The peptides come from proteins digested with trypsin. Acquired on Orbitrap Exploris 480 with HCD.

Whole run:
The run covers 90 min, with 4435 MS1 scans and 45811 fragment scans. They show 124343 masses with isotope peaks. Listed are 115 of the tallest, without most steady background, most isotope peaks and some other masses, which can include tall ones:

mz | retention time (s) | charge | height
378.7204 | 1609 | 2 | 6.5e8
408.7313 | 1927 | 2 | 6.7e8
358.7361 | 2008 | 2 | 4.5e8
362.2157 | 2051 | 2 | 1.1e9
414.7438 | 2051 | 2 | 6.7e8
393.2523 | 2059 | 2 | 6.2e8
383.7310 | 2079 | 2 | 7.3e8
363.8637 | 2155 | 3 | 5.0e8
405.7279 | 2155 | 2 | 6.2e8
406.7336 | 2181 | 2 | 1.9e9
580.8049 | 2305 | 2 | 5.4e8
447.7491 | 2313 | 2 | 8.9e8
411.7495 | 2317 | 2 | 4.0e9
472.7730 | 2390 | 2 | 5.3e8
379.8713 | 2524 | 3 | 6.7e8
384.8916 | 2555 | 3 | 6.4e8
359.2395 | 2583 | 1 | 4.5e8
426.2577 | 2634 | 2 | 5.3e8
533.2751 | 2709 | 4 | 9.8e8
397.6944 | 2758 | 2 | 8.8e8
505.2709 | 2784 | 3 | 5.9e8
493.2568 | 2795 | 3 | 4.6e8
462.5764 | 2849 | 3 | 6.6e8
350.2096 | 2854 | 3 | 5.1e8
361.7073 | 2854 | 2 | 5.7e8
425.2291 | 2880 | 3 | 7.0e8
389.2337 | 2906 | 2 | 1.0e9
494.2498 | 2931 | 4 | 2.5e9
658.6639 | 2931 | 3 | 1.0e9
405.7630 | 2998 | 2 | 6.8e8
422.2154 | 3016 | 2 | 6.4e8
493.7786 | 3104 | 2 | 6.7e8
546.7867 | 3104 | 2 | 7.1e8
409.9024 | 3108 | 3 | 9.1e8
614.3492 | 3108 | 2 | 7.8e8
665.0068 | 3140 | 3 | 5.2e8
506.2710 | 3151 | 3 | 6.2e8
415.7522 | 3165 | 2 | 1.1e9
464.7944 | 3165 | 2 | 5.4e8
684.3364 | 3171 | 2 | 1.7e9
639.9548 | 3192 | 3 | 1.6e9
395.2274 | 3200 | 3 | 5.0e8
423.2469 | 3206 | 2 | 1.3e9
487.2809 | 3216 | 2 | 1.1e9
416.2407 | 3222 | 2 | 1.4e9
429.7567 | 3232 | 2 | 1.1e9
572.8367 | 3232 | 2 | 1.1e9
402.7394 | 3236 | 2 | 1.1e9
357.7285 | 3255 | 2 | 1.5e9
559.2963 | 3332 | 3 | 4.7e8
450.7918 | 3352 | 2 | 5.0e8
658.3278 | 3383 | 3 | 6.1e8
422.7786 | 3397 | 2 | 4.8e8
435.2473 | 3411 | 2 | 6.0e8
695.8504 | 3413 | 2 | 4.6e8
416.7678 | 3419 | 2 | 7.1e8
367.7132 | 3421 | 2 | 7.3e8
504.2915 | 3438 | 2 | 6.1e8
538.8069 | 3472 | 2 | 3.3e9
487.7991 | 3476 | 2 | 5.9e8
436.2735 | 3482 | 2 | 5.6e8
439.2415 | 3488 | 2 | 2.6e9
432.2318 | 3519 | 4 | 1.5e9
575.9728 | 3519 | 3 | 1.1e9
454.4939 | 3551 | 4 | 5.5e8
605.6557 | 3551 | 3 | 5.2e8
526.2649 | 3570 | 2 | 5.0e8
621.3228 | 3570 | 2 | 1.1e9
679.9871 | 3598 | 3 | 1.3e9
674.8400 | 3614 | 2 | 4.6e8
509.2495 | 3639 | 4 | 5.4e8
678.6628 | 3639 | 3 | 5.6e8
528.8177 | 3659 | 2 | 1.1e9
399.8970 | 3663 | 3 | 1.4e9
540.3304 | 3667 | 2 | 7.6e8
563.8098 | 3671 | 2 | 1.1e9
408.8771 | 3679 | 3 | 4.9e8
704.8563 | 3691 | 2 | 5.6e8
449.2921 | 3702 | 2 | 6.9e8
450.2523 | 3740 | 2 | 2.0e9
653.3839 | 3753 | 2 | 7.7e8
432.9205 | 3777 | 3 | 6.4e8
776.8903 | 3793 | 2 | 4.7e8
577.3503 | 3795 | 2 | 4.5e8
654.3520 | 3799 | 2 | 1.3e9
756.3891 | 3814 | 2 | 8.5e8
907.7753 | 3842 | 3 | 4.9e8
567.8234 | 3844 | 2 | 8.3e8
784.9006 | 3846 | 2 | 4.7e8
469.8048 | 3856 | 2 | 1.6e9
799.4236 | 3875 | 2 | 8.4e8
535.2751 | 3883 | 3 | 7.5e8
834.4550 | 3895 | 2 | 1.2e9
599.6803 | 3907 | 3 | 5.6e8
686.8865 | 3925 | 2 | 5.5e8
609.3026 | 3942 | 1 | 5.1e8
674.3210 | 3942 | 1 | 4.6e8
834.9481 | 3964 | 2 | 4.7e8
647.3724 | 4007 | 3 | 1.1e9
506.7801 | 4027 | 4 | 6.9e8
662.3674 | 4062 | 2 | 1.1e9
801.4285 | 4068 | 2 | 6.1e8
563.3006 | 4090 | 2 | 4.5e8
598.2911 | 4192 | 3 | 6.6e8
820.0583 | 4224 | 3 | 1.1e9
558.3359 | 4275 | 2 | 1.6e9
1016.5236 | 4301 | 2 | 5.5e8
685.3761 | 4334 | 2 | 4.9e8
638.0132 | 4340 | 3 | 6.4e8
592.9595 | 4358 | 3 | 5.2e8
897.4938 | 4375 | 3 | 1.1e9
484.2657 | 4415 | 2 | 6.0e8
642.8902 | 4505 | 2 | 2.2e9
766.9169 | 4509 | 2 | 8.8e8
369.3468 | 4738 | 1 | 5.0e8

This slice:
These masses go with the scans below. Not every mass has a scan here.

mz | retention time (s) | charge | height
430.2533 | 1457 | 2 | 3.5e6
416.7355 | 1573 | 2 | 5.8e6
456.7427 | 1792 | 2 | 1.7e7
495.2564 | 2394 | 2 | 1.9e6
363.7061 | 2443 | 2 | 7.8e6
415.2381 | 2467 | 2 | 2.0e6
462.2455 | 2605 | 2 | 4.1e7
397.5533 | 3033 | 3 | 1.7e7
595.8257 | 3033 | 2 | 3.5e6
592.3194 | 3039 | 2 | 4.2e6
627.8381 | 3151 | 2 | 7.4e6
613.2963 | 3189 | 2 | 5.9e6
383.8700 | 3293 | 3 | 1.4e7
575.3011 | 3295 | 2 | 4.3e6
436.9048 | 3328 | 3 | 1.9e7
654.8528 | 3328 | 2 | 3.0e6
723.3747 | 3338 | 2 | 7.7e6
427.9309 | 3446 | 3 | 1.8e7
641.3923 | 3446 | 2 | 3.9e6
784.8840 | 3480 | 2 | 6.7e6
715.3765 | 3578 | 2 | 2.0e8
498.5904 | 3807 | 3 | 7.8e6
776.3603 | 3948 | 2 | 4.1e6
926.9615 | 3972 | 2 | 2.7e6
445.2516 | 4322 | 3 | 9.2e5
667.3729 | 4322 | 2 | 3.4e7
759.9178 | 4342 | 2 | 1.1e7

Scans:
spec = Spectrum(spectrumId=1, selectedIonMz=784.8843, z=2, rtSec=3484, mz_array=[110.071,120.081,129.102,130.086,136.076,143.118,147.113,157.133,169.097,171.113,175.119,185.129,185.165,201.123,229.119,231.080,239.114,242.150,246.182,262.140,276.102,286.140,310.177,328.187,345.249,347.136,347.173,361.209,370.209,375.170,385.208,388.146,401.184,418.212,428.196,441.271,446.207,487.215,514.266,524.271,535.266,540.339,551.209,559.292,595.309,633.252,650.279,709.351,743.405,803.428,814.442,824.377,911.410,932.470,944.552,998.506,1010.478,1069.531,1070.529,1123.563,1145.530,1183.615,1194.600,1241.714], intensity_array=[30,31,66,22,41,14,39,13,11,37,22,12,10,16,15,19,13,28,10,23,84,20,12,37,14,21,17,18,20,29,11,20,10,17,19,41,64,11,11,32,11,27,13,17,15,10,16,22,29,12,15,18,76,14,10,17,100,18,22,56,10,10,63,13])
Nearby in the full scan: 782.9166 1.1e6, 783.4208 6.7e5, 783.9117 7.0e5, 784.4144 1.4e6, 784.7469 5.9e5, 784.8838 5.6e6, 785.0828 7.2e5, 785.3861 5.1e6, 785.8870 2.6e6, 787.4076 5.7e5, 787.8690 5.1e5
Best hit: SGMVAIVSDNAYVDK - almost certain, 99%
Labelled peaks: y9 = 1010.478 | b3 = 276.102 | y8 = 911.410 | y1-H2O = 129.102 | b5 = 446.207 | y11 = 1194.600 | y10 = 1123.563 | imm Y = 136.076 | y1 = 147.113 | int(VA) = 171.113 | y4 = 524.271 | b4 = 375.170 | y2 = 262.140 | y1-NH3 = 130.086 | y6 = 709.351 | int(SDNA) = 388.146 | b5-H2O = 428.196 | y3 = 361.209 | y7 = 824.377 | a4 = 347.173 | b6 = 559.292 | a5 = 418.212 | y5 = 595.309 | int(VA-CO) = 143.118 | int(AI-CO) = 157.133 | int(AI) = 185.129

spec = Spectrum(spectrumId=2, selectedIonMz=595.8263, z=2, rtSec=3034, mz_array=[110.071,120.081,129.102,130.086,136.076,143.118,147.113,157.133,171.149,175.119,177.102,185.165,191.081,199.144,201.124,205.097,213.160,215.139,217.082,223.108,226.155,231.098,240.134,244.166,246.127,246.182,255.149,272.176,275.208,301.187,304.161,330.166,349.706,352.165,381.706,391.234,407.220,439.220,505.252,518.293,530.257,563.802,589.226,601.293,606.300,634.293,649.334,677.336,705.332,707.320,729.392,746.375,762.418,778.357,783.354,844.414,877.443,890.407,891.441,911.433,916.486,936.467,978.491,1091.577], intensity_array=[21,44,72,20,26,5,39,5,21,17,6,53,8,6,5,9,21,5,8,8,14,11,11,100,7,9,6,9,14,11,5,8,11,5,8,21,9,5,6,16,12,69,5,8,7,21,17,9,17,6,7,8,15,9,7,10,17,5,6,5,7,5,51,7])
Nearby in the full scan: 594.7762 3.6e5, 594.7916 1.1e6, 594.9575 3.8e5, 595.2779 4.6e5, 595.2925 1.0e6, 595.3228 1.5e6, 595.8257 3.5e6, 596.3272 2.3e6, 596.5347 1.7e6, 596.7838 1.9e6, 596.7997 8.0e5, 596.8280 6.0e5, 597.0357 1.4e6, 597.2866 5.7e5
Best hit: VLTDLMGADKK - almost certain, 99%
Labelled peaks: y1-H2O = 129.102 | a2 = 185.165 | y9 = 978.491 | y1 = 147.113 | b2 = 213.160 | y1-NH3 = 130.086 | y8 = 877.443 | y6 = 649.334 | y5 = 518.293 | y7 = 762.418 | y2 = 275.208 | int(LTD) = 330.166 | y10 = 1091.577

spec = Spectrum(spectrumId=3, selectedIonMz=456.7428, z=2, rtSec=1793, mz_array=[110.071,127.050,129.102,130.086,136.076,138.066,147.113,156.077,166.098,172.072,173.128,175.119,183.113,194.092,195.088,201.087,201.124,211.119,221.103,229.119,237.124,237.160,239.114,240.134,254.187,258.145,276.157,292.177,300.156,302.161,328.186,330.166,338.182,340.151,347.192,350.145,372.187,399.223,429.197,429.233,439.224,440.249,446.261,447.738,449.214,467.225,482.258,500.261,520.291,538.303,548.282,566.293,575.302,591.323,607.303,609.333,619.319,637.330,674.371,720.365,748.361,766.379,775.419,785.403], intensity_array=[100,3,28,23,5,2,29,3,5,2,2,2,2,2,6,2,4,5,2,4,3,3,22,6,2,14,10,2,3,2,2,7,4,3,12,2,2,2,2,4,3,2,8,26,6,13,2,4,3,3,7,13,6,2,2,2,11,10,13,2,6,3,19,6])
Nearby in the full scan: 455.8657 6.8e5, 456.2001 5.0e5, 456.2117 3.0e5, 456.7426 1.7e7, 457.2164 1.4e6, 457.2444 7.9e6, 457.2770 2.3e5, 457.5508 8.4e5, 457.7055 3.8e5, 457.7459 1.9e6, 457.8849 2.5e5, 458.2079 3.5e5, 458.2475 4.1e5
Best hit: HTVEVAEK - almost certain, 99%
Labelled peaks: imm H = 110.071 | y1 = 147.113 | y1-H2O = 129.102 | parent-H2O++ = 447.738 | y1-NH3 = 130.086 | b2 = 239.114 | y7 = 775.419 | y2-H2O = 258.145 | b5 = 566.293 | b4 = 467.225 | y6 = 674.371 | y3 = 347.192 | b6-H2O = 619.319 | b6 = 637.330 | y2 = 276.157 | y4 = 446.261 | y3-NH3 = 330.166 | b5-H2O = 548.282 | b7-H2O = 748.361 | b4-H2O = 449.214 | y5 = 575.302 | a2 = 211.119 | y4-NH3 = 429.233 | int(VE) = 229.119 | b3 = 338.182 | int(TV) = 201.124 | b7 = 766.379 | int(EVA) = 300.156 | a6 = 609.333 | int(VEV) = 328.186 | int(TV-CO) = 173.128 | int(AE) = 201.087 | int(TV-H2O) = 183.113 | int(VEVA) = 399.223 | b2-H2O = 221.103 | int(EVAE) = 429.197

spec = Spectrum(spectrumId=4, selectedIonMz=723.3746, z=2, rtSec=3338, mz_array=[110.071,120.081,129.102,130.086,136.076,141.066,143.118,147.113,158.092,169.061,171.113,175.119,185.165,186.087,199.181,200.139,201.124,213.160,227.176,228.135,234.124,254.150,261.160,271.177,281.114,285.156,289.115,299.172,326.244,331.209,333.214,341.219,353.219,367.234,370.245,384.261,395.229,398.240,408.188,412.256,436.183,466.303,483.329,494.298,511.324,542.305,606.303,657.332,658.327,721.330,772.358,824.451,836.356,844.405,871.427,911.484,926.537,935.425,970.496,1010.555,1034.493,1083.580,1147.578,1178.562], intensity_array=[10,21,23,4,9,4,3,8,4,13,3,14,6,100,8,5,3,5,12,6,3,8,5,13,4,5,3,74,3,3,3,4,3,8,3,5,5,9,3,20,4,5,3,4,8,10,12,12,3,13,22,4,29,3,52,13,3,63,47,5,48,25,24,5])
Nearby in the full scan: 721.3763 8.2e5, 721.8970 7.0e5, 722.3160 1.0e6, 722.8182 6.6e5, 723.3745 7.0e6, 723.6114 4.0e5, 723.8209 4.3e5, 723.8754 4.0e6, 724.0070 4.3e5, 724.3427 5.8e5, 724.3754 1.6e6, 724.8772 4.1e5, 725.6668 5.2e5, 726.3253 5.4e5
Best hit: ANILVVDDQM[+15.9949]GVR - almost certain, 99%
Labelled peaks: b2 = 186.087 | b3 = 299.172 | y8 = 935.425 | y8-CH4SO = 871.427 | y9 = 1034.493 | y9-CH4SO = 970.496 | y7 = 836.356 | y10-CH4SO = 1083.580 | y10 = 1147.578 | y7-CH4SO = 772.358 | b4 = 412.256 | y1 = 175.119 | a3 = 271.177 | y6 = 721.330 | b2-NH3 = 169.061 | int(IL) = 227.176 | y5 = 606.303 | y6-CH4SO = 657.332 | y5-CH4SO = 542.305 | b5 = 511.324 | int(IL-CO) = 199.181 | int(LV-CO) = 185.165 | int(NI) = 228.135 | int(LV) = 213.160 | int(NI-CO) = 200.139 | a4 = 384.261 | b4-NH3 = 395.229 | b5-NH3 = 494.298 | a2 = 158.092 | int(NIL) = 341.219 | a5 = 483.329 | y3 = 331.209 | int(ILV) = 326.244
Likely also present: SSNFVSGAYTVSVK, charge 2, m/z 723.37; its peaks: y1 = 147.113 | b3 = 289.115 | y3 = 333.214 | b4 = 436.183 | y8 = 824.451 | y9 = 911.484 | y10 = 1010.555

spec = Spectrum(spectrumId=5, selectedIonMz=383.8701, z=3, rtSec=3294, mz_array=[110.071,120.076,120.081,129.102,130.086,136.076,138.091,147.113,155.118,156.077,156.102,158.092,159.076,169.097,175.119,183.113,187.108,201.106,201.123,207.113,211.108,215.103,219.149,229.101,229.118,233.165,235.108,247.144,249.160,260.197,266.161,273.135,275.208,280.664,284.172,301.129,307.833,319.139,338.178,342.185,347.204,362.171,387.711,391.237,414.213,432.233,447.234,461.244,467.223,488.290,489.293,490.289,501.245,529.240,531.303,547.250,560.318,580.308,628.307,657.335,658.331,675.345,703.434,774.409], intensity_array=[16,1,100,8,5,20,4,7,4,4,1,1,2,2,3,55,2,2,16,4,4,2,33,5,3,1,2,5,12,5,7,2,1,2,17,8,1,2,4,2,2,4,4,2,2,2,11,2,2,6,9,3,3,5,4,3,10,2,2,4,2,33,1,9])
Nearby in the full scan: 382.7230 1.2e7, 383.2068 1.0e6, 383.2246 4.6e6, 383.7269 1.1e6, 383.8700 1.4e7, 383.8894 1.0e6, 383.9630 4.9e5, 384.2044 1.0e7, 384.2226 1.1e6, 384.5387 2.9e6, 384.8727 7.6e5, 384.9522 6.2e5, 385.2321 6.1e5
Best hit: EVFVDLYHK - almost certain, 99%
Labelled peaks: imm F = 120.081 | y5 = 675.345 | int(VF-CO) = 219.149 | imm Y = 136.076 | y2 = 284.172 | a2 = 201.123 | imm H = 110.071 | y3 = 447.234 | y4 = 560.318 | y6 = 774.409 | y1-H2O = 129.102 | int(YH) = 301.129 | y2-H2O = 266.161 | y1 = 147.113 | int(VF) = 247.144 | int(DLYH) = 529.240 | y1-NH3 = 130.086 | y5++ = 338.178 | b2-H2O = 211.108 | y5-H2O = 657.335 | y6++ = 387.711 | int(FVD) = 362.171 | b2 = 229.118 | int(VD) = 215.103 | y4++ = 280.664 | int(LYH) = 414.213 | int(VD-CO) = 187.108 | int(YH-CO) = 273.135 | y7++ = 461.244 | y7+++ = 307.833

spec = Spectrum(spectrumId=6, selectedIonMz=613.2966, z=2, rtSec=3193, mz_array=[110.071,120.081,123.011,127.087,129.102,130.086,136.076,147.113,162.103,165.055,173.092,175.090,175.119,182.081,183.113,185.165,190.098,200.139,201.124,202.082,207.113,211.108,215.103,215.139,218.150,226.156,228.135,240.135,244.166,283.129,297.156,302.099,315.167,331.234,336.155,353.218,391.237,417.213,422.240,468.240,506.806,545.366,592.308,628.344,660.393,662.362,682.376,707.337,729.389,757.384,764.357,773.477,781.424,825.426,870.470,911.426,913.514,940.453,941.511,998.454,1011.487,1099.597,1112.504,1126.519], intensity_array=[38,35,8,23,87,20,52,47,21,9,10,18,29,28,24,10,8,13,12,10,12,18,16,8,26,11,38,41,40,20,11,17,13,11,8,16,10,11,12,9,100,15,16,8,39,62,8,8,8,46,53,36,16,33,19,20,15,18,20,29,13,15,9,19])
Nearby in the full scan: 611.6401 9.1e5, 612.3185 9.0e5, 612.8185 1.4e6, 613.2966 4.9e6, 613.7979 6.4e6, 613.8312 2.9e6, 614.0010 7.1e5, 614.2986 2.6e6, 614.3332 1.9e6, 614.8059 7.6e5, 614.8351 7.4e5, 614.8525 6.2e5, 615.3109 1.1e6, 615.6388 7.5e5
Best hit: LNSFGDSNFPK - almost certain, 99%
Labelled peaks: y1-H2O = 129.102 | y7 = 764.357 | y1 = 147.113 | y2 = 244.166 | b2 = 228.135 | imm F = 120.081 | y9 = 998.454 | y1-NH3 = 130.086 | y8 = 911.426 | b2-NH3 = 211.108 | y5 = 592.308 | b3 = 315.167 | a2 = 200.139 | y2-H2O = 226.156 | b3-H2O = 297.156 | y3 = 391.237 | y10 = 1112.504 | y6 = 707.337

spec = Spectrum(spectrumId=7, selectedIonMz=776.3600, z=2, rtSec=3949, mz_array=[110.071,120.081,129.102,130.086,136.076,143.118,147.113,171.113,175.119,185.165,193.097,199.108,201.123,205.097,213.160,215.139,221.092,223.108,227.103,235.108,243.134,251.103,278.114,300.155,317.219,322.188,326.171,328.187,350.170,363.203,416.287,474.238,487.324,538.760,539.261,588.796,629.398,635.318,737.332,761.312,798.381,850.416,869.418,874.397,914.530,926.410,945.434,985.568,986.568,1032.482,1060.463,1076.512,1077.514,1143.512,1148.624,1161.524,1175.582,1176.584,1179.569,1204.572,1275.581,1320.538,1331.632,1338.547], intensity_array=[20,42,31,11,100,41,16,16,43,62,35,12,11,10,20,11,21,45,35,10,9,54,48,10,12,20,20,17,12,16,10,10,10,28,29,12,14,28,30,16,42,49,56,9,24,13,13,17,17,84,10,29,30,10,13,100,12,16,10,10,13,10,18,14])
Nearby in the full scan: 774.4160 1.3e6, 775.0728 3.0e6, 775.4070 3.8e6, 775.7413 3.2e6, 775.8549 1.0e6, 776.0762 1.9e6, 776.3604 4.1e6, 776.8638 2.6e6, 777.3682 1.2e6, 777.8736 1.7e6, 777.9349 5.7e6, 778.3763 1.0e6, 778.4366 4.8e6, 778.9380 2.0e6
Best hit: GYGIEYAYSIMER - almost certain, 99%
Labelled peaks: imm Y = 136.076 | y9 = 1161.524 | y8 = 1032.482 | y7 = 869.418 | b3 = 278.114 | y1 = 175.119 | y6 = 798.381 | a2 = 193.097 | y5 = 635.318 | b2 = 221.092 | y11 = 1331.632 | int(GIE) = 300.155 | y9-H2O = 1143.512

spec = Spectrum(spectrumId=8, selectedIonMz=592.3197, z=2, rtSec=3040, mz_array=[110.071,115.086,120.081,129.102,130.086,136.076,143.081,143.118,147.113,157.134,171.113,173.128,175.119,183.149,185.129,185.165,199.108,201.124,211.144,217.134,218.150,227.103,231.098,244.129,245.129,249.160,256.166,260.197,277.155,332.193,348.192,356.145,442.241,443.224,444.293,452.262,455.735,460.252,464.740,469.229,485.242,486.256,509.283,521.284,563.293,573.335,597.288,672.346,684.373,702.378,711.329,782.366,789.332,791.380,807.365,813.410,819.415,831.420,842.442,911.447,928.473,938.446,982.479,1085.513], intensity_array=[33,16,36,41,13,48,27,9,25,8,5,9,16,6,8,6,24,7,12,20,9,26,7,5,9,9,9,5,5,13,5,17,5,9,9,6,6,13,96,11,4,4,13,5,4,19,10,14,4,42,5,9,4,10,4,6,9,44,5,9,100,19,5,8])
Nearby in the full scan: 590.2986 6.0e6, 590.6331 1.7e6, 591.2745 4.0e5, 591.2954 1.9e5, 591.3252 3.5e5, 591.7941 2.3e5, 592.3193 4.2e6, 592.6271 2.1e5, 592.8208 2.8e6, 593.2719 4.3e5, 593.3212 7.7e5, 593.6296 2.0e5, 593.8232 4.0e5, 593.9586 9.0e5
Best hit: AALPEELQNAK - almost certain, 99%
Labelled peaks: y8 = 928.473 | y8++ = 464.740 | y7 = 831.420 | y6 = 702.378 | y1-H2O = 129.102 | b2 = 143.081 | int(PE) = 227.103 | y1 = 147.113 | int(PE-CO) = 199.108 | y5 = 573.335 | int(PEE) = 356.145 | a2 = 115.086 | y1-NH3 = 130.086 | y3 = 332.193 | y4 = 460.252 | int(LP) = 211.144 | int(LPEE) = 469.229 | int(PEELQ) = 597.288 | y8-NH3 = 911.447 | y2 = 218.150 | b3 = 256.166 | y4-NH3 = 443.224 | int(AL-CO) = 157.134 | int(AL) = 185.129 | y2-NH3 = 201.124 | y7-H2O = 813.410 | int(LP-CO) = 183.149 | y8-H2O++ = 455.735 | y4-H2O = 442.241 | int(PEELQN) = 711.329 | y9++ = 521.284 | y6-H2O = 684.373

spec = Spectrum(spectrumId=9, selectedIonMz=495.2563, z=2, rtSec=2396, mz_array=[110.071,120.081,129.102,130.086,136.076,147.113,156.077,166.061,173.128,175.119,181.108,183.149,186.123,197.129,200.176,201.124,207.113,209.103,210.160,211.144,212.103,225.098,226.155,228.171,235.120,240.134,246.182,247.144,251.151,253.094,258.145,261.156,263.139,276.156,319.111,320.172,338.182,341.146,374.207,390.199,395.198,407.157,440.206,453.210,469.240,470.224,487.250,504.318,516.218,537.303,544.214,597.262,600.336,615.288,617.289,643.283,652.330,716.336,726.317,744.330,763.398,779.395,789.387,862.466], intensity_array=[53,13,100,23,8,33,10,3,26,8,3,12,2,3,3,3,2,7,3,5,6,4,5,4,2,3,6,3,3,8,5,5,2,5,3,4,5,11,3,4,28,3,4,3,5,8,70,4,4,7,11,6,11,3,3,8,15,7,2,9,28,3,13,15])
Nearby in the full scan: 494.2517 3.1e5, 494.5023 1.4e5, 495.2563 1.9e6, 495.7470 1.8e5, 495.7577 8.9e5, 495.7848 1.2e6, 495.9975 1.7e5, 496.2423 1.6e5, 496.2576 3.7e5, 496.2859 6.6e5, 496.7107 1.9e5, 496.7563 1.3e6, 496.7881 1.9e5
Best hit: SLHDSGFVK - almost certain, 99%
Labelled peaks: y1-H2O = 129.102 | imm H = 110.071 | y1 = 147.113 | y7++ = 395.198 | a2 = 173.128 | y1-NH3 = 130.086 | y6 = 652.330 | imm F = 120.081 | y7 = 789.387 | b7 = 744.330 | y5 = 537.303 | a7 = 716.336 | b6 = 597.262 | y2 = 246.182 | b3 = 338.182 | y2-H2O = 228.171 | b3-H2O = 320.172 | b2 = 201.124 | b4 = 453.210 | int(DSGF) = 407.157 | b7-H2O = 726.317

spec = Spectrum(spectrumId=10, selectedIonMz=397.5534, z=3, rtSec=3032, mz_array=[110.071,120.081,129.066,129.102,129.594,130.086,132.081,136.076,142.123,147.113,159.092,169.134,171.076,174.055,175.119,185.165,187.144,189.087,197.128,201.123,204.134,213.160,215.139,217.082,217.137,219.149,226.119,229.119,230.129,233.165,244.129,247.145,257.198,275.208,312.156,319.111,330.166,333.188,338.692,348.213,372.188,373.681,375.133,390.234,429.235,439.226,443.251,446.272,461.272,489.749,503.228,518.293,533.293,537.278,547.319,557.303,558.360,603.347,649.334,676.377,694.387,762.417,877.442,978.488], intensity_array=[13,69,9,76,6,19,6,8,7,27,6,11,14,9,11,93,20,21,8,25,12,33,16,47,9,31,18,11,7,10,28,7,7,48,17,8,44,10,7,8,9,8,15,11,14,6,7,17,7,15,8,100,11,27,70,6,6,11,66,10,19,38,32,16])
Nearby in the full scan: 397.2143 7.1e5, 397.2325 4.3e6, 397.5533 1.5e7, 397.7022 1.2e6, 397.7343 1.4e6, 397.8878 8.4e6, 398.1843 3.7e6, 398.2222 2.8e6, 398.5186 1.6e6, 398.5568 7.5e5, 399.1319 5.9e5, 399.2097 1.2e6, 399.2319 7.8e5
Same neutral mass as scan 2, in a different charge state and at about the same time. Recurring here: scan 2's b2, y1, y2, y5, y6, y7, y8 and y9.
Best hit: VLTDLMGADKK - almost certain, 99%
Labelled peaks: y5 = 518.293 | a2 = 185.165 | y1-H2O = 129.102 | y6 = 649.334 | y2 = 275.208 | int(TD) = 217.082 | int(LTD) = 330.166 | y7 = 762.417 | b2 = 213.160 | y8 = 877.442 | int(DK) = 244.129 | y1 = 147.113 | int(DL-CO) = 201.123 | int(TD-CO) = 189.087 | int(LT-CO) = 187.144 | y1-NH3 = 130.086 | int(LTD-H2O) = 312.156 | int(LT) = 215.139 | y9 = 978.488 | int(MGAD) = 375.133 | y9++ = 489.749 | b4 = 429.235 | y3 = 390.234 | int(DL) = 229.119 | int(GADK) = 372.188 | int(GA) = 129.066 | int(LT-H2O) = 197.128 | y2-H2O = 257.198 | y4 = 461.272 | int(LTDL) = 443.251 | y8++ = 439.226 | y2-NH3++ = 129.594

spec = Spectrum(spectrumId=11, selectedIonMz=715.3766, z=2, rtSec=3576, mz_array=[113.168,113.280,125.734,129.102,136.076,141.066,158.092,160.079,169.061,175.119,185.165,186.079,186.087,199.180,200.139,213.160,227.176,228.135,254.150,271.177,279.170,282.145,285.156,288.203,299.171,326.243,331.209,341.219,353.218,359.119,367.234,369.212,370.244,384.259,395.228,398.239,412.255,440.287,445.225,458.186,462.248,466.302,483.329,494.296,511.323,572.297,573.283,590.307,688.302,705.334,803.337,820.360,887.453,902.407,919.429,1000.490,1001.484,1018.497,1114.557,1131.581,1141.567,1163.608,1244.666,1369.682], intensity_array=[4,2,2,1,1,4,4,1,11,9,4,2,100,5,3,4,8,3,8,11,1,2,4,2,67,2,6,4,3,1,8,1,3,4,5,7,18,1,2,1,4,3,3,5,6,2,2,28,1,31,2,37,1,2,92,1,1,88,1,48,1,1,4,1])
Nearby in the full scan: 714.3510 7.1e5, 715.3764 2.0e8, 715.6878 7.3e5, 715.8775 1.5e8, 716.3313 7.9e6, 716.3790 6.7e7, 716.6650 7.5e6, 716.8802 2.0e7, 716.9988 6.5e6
Relative to scan 4, the neutral mass is about 16.00 Da lighter. Shared peaks include that scan's b2, b3, b4, b5, y1 and y3. Shifted by that mass: that scan's y5 to 590.307, y6 to 705.334, y7 to 820.360, y8 to 919.429, y9 to 1018.497.
Best hit: ANILVVDDQMGVR - almost certain, 99%
Labelled peaks: b2 = 186.087 | y8 = 919.429 | y9 = 1018.497 | b3 = 299.171 | y10 = 1131.581 | y7 = 820.360 | y6 = 705.334 | y5 = 590.307 | b4 = 412.255 | a3 = 271.177 | b2-NH3 = 169.061 | y1 = 175.119 | int(IL) = 227.176 | b5 = 511.323 | y3 = 331.209 | b5-NH3 = 494.296 | int(IL-CO) = 199.180 | b4-NH3 = 395.228 | a4 = 384.259 | y11 = 1244.666 | y4 = 462.248 | int(NIL) = 341.219 | a2 = 158.092 | int(LV) = 213.160 | int(LV-CO) = 185.165 | int(NI) = 228.135 | int(NI-CO) = 200.139 | a5 = 483.329 | y5-NH3 = 573.283 | y4-NH3 = 445.225 | b3-NH3 = 282.145 | y8-NH3 = 902.407 | int(ILV) = 326.243 | y7-NH3 = 803.337 | int(NILV) = 440.287 | int(DDQ) = 359.119 | y6-NH3 = 688.302 | int(VDDQ) = 458.186 | y10-NH3 = 1114.557 | y9-H2O = 1000.490

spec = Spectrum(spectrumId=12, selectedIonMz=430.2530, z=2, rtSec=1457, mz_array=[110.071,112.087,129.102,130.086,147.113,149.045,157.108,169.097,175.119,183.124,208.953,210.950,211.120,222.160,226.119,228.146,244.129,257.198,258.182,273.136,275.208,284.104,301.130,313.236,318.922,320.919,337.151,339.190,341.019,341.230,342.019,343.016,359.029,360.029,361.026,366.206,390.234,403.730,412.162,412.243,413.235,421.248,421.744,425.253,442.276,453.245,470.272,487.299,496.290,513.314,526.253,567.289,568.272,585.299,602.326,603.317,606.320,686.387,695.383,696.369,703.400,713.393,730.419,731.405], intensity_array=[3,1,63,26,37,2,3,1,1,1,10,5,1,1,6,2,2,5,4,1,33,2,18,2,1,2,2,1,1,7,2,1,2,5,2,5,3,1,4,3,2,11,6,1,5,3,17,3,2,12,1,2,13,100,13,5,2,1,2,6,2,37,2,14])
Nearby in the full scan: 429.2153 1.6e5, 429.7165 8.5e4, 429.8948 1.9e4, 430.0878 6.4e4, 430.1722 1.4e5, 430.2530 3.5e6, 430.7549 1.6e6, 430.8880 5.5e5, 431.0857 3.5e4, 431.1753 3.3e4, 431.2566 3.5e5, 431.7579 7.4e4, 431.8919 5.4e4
Best hit: RALEDKK - almost certain, 99%
Labelled peaks: b5 = 585.299 | y1-H2O = 129.102 | y1 = 147.113 | b6 = 713.393 | y2 = 275.208 | y1-NH3 = 130.086 | b4 = 470.272 | b5-NH3 = 568.272 | parent-H2O++ = 421.248 | b3 = 341.230 | b6-NH3 = 696.369 | parent-NH3++ = 421.744 | y2-H2O = 257.198 | a4 = 442.276 | y2-NH3 = 258.182 | b4-NH3 = 453.245 | y3 = 390.234 | a3 = 313.236 | int(DK) = 244.129 | b6-H2O = 695.383 | b5-H2O = 567.289 | b2 = 228.146 | y6 = 703.400 | b2-NH3 = 211.120 | imm R-NH3 = 112.087

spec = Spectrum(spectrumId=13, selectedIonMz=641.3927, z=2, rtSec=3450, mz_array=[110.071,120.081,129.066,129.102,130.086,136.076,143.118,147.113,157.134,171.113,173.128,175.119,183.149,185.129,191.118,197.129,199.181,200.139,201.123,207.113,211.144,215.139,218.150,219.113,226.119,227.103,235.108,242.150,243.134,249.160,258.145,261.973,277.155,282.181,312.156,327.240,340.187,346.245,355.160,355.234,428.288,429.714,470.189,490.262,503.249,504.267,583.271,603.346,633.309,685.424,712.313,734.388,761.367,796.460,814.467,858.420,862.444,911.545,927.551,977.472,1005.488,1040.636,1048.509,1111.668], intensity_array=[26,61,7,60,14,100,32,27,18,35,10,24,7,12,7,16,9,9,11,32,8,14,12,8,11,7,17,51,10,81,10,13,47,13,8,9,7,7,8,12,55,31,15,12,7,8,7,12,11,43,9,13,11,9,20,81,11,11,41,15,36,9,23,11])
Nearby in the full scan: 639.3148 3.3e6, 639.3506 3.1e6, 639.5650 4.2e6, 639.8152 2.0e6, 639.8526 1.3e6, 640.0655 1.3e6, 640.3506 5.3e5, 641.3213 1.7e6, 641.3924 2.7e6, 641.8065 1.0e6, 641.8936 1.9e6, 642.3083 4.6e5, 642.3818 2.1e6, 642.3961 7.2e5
Best hit: GLAILEPEIAKK - highly likely, 95%
Labelled peaks: y1-H2O = 129.102 | b3 = 242.150 | y6 = 685.424 | y8 = 927.551 | b2 = 171.113 | a2 = 143.118 | y1 = 147.113 | y7 = 814.467 | y1-NH3 = 130.086 | b4 = 355.234 | y10 = 1111.668 | a4 = 327.240 | y9 = 1040.636 | y7-H2O = 796.460 | int(LEP) = 340.187 | y3 = 346.245

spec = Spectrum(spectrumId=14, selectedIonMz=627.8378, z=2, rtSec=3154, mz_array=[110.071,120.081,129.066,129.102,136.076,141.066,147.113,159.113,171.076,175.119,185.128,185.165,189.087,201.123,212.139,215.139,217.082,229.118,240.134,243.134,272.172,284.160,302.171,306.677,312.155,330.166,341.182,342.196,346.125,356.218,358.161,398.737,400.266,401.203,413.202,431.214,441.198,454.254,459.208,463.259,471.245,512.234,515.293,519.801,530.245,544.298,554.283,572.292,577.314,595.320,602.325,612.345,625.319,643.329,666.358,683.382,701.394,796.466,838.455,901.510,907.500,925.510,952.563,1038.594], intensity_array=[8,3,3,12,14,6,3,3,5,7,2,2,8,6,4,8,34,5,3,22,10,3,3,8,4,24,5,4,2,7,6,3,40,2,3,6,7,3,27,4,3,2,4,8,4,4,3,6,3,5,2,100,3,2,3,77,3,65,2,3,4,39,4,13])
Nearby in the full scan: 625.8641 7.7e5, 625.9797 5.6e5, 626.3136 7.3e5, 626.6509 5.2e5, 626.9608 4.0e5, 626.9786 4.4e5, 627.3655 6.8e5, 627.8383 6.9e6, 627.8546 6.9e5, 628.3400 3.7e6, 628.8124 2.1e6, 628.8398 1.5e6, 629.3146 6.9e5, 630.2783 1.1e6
Best hit: TDLELAPDKPR - almost certain, 99%
Labelled peaks: y5 = 612.345 | y6 = 683.382 | y7 = 796.466 | y3 = 400.266 | y8 = 925.510 | b2 = 217.082 | b4 = 459.208 | b3 = 330.166 | int(LE) = 243.134 | y9 = 1038.594 | y2 = 272.172 | a2 = 189.087 | int(LE-CO) = 215.139 | y5++ = 306.677 | y9++ = 519.801 | b4-H2O = 441.198 | int(LEL) = 356.218 | y1 = 175.119 | int(DLE) = 358.161 | int(DL-CO) = 201.123 | b5 = 572.292 | a4 = 431.214 | int(PDK) = 341.182 | int(DL) = 229.118 | y5-NH3 = 595.320 | y4 = 515.293 | y8-H2O = 907.500 | y8++ = 463.259 | y6++ = 342.196 | b3-H2O = 312.155 | a5 = 544.298 | y8-H2O++ = 454.254 | b5-H2O = 554.283 | y7++ = 398.737 | a3 = 302.171 | y6-NH3 = 666.358 | b6-H2O = 625.319 | y10++ = 577.314 | int(DLEL) = 471.245 | b6 = 643.329 | int(LA) = 185.128

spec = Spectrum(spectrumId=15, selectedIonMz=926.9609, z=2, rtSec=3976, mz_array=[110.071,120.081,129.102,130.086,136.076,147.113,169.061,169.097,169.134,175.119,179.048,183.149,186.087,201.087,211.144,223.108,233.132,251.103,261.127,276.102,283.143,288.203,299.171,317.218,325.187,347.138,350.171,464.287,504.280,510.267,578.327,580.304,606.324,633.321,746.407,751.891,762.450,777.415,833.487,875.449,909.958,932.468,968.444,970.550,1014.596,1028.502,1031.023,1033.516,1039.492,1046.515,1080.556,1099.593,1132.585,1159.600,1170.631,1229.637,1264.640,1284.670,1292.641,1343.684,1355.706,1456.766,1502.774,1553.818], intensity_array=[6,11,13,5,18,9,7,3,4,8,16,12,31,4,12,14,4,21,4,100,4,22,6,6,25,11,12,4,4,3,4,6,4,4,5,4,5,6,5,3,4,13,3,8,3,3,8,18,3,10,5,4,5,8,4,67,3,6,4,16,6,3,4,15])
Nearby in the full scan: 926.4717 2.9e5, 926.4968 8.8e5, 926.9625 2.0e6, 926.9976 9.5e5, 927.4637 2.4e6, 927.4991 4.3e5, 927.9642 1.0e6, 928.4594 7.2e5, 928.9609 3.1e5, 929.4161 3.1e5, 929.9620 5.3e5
Best hit: EAEAYKGPSIIIAYAPC[+57.0215] - more likely than not, 65% or something unlisted - less likely, 35%
Labelled peaks: y2 = 276.102 | imm Y = 136.076 | y1 = 179.048 | y3 = 347.138 | b10 = 1046.515 | b11 = 1159.600 | b11++ = 580.304 | b2 = 201.087 | b10-H2O = 1028.502

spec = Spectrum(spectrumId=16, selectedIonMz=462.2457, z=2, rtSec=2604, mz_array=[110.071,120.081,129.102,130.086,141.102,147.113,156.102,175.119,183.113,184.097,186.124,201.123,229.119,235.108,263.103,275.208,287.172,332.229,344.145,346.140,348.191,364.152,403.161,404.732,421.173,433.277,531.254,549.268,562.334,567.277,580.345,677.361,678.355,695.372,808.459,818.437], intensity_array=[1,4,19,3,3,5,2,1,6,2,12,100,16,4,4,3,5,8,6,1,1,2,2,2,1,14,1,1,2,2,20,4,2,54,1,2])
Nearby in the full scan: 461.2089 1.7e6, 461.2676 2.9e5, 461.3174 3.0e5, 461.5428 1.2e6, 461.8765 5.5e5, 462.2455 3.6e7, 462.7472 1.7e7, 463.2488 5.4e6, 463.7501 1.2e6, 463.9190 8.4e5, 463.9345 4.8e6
Best hit: DLDFTGKK - almost certain, 99%
Labelled peaks: a2 = 201.123 | y6 = 695.372 | y5 = 580.345 | y1-H2O = 129.102 | b2 = 229.119 | y4 = 433.277 | int(GK) = 186.124 | y3 = 332.229 | b3 = 344.145 | y1 = 147.113 | int(TGK) = 287.172 | y6-H2O = 677.361 | imm F = 120.081 | int(DF-CO) = 235.108 | int(DF) = 263.103 | y2 = 275.208 | y1-NH3 = 130.086 | y7++ = 404.732 | y5-H2O = 562.334 | int(DFT) = 364.152 | y7 = 808.459 | int(DFT-H2O) = 346.140 | y6++ = 348.191 | int(DFTG) = 421.173

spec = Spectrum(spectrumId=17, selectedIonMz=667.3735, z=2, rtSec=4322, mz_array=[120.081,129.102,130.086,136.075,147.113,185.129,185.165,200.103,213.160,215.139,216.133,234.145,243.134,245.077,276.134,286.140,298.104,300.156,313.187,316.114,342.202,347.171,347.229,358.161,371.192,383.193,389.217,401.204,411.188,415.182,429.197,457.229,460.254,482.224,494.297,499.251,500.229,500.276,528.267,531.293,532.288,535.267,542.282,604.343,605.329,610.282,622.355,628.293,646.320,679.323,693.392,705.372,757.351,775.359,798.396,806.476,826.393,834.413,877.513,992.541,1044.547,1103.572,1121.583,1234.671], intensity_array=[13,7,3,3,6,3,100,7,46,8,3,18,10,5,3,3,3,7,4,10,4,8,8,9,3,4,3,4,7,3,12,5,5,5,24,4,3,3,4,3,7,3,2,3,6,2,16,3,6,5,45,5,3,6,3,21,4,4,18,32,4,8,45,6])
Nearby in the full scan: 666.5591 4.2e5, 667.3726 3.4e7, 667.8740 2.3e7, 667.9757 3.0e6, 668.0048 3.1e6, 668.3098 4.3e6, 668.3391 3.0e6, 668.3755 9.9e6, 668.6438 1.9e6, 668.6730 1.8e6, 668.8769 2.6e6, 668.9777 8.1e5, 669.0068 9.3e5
Best hit: VLEDALAQFLSK - almost certain, 99%
Labelled peaks: a2 = 185.165 | b2 = 213.160 | y10 = 1121.583 | y6 = 693.392 | y9 = 992.541 | y4 = 494.297 | y7 = 806.476 | y8 = 877.513 | y2 = 234.145 | y5 = 622.355 | imm F = 120.081 | int(LEDA) = 429.197 | int(LE) = 243.134 | int(EDA) = 316.114 | int(LED) = 358.161 | int(LE-CO) = 215.139 | y3 = 347.229 | int(AQF) = 347.171 | y10-H2O = 1103.572 | y1-H2O = 129.102 | int(DAL) = 300.156 | int(AQ) = 200.103 | y5-NH3 = 605.329 | y1 = 147.113 | y11 = 1234.671 | int(LAQF) = 460.254 | int(ED) = 245.077 | b4 = 457.229 | int(LAQ) = 313.187 | b3 = 342.202 | b5 = 528.267 | y2-H2O = 216.133 | y5-H2O = 604.343 | int(EDA-H2O) = 298.104 | int(AL) = 185.129 | int(DALA) = 371.192 | y1-NH3 = 130.086 | int(QF) = 276.134 | int(QFL) = 389.217

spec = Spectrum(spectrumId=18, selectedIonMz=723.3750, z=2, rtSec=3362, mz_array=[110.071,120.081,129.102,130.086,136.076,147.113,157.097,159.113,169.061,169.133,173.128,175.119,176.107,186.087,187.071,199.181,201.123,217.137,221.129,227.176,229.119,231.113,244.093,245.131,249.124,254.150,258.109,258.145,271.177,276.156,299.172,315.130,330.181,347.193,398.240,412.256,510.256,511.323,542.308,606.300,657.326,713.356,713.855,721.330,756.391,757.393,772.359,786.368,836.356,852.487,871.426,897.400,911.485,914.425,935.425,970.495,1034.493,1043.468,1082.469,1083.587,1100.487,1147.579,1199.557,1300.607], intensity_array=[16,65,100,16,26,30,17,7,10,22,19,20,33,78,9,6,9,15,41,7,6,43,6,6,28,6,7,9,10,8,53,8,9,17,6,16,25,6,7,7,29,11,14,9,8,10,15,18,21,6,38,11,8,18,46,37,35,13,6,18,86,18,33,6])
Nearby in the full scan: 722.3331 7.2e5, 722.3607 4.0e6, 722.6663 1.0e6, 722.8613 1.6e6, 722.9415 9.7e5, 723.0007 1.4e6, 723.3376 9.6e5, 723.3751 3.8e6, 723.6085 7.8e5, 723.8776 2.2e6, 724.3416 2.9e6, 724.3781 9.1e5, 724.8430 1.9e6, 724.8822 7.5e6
Same precursor as scan 4 and at about the same time. Shared peaks include scan 4's b5, y1, y5, y6, y7, y8, y9 and y10.
Best hit: ANILVVDDQM[+15.9949]GVR - almost certain, 99%
Labelled peaks: b2 = 186.087 | b3 = 299.172 | y8 = 935.425 | y8-CH4SO = 871.426 | y9-CH4SO = 970.495 | y9 = 1034.493 | y7 = 836.356 | y1 = 175.119 | y10 = 1147.579 | b4 = 412.256 | y7-CH4SO = 772.359 | b2-NH3 = 169.061 | a3 = 271.177 | y6 = 721.330 | y5 = 606.300 | y5-CH4SO = 542.308 | b5 = 511.323

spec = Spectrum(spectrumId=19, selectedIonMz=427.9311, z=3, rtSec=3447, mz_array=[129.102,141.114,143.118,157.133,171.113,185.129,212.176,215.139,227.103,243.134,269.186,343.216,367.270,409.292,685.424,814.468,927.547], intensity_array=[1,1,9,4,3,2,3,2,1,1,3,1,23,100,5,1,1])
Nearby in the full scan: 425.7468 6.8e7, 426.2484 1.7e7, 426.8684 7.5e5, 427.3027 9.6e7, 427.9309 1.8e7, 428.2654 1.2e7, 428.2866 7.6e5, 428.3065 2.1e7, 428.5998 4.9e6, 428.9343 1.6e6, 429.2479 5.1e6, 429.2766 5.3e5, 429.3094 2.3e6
The same neutral mass as scan 13, in a different charge state and at about the same time. Recurring here: that scan's b2, y6, y7 and y8.
Best hit: GLAILEPEIAKK - highly likely, 90%
Labelled peaks: a2 = 143.118 | y6 = 685.424 | b2 = 171.113 | y6++ = 343.216 | y8 = 927.547 | y1-H2O = 129.102 | y7 = 814.468

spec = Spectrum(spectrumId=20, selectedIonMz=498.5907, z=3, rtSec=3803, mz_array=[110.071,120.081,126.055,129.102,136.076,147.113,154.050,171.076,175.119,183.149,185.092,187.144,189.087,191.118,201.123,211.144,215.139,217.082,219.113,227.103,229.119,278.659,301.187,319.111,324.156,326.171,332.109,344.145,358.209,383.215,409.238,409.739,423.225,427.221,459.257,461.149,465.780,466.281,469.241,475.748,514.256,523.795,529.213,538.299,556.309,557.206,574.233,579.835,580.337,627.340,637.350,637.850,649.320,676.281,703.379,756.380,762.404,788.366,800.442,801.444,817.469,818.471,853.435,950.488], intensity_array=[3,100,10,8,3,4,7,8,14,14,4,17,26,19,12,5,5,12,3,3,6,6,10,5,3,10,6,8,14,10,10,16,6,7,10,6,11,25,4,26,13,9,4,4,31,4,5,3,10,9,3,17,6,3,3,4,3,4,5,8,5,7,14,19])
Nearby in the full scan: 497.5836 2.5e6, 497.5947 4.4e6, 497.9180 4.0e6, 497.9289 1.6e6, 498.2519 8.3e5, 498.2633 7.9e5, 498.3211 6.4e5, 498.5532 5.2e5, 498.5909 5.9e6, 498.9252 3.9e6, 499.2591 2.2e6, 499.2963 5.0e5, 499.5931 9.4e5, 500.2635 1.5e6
Best hit: AFPLDPPELMAHR - almost certain, 99%
Labelled peaks: imm F = 120.081 | y8++ = 475.748 | a2 = 191.118 | y8 = 950.488 | y1 = 175.119 | y7 = 853.435 | y4 = 514.256 | int(PLD) = 326.171 | y3 = 383.215 | y5 = 627.340 | y7++ = 427.221 | int(PLDPPE) = 649.320 | int(PLDP) = 423.225 | y6 = 756.380 | b2 = 219.113 | imm H = 110.071 | int(PPE) = 324.156

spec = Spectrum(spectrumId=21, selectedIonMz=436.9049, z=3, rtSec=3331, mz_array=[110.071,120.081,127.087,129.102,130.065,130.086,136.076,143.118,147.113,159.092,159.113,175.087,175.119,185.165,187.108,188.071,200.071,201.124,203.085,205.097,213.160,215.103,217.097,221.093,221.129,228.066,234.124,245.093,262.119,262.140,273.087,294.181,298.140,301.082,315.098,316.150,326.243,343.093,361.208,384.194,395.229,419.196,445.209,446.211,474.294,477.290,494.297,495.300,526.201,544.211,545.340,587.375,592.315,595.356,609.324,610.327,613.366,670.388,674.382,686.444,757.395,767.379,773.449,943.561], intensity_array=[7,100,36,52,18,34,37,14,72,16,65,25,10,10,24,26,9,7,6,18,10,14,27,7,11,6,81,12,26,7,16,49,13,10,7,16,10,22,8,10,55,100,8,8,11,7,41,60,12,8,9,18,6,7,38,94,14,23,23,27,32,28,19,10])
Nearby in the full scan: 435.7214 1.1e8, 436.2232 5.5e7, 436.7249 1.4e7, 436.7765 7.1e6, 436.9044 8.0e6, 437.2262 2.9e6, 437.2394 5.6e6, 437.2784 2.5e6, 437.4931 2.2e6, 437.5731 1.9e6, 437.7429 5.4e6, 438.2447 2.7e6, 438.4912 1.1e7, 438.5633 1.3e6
Best hit: AMYGLVEEIKR - highly likely, 90%
Labelled peaks: y10-H2O++ = 610.327 | imm Y = 136.076 | a2 = 175.087 | y5 = 674.382 | y6 = 773.449 | y8 = 943.561 | y1 = 175.119 | y4 = 545.340 | b2 = 203.085

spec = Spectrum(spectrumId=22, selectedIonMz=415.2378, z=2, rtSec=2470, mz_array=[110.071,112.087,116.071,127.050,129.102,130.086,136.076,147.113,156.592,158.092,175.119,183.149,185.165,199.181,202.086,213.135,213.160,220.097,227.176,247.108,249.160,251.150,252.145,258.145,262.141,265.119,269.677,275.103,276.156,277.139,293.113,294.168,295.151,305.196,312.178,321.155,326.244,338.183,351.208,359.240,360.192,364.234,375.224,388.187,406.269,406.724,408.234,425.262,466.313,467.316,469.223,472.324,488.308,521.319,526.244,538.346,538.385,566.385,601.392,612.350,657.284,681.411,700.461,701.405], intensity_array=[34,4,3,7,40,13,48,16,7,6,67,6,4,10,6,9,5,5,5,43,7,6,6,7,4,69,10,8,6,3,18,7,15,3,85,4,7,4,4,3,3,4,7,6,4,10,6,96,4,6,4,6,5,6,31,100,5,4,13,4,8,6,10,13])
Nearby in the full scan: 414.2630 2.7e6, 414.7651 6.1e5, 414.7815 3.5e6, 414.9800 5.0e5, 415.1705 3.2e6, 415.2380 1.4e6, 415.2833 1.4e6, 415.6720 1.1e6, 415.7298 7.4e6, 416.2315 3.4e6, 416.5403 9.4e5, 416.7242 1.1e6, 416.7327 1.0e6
Best hit: not identified

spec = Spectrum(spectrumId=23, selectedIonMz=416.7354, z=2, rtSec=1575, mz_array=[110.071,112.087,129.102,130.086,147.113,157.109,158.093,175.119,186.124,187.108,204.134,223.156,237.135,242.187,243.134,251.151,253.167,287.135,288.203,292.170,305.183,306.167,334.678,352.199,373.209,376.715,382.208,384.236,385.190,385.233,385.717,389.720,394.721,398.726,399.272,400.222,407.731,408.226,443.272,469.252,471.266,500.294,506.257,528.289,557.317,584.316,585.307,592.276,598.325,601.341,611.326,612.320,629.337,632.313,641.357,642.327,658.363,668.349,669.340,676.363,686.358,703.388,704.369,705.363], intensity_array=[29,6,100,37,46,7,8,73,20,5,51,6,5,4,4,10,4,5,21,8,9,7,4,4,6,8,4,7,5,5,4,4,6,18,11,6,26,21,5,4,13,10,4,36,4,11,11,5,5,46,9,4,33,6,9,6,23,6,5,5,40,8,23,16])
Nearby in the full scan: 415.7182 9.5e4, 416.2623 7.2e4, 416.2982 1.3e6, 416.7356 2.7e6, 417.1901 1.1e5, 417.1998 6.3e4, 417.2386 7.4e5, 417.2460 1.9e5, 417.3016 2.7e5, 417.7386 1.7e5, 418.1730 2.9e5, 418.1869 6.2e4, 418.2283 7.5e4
Best hit: RGIGSGTGK - almost certain, 99%
Labelled peaks: y1-H2O = 129.102 | y2 = 204.134 | a7 = 601.341 | y1 = 147.113 | b8 = 686.358 | y1-NH3 = 130.086 | b6 = 528.289 | b7 = 629.337 | parent-H2O++ = 407.731 | a8 = 658.363 | parent-NH3++ = 408.226 | y2-H2O = 186.124 | b5 = 471.266 | a6 = 500.294 | b7-H2O = 611.326 | y3 = 305.183 | b7-H2O++ = 306.167 | b4 = 384.236 | b8-H2O = 668.349 | imm R-NH3 = 112.087 | y2-NH3 = 187.108 | a5 = 443.272 | y8 = 676.363 | b8-H2O++ = 334.678 | y6 = 506.257

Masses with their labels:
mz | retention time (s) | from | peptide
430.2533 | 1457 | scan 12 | RALEDKK
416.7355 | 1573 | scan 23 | RGIGSGTGK
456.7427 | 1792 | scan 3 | HTVEVAEK
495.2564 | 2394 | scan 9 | SLHDSGFVK
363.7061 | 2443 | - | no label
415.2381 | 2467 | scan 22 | no label
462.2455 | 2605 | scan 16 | DLDFTGKK
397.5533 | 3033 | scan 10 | VLTDLMGADKK
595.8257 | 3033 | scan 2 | VLTDLMGADKK
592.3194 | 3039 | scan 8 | AALPEELQNAK
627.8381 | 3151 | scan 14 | TDLELAPDKPR
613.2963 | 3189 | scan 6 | LNSFGDSNFPK
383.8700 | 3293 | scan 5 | EVFVDLYHK
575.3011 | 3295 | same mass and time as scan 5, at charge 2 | EVFVDLYHK
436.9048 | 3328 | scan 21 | AMYGLVEEIKR
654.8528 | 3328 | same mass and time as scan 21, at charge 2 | AMYGLVEEIKR
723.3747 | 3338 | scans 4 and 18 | ANILVVDDQM[+15.9949]GVR
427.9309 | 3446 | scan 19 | GLAILEPEIAKK
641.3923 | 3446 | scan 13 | GLAILEPEIAKK
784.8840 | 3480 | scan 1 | SGMVAIVSDNAYVDK
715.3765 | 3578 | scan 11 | ANILVVDDQMGVR
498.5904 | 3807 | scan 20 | AFPLDPPELMAHR
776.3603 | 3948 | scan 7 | GYGIEYAYSIMER
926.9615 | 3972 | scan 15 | EAEAYKGPSIIIAYAPC[+57.0215] (uncertain)
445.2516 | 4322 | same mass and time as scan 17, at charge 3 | VLEDALAQFLSK
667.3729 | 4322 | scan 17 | VLEDALAQFLSK
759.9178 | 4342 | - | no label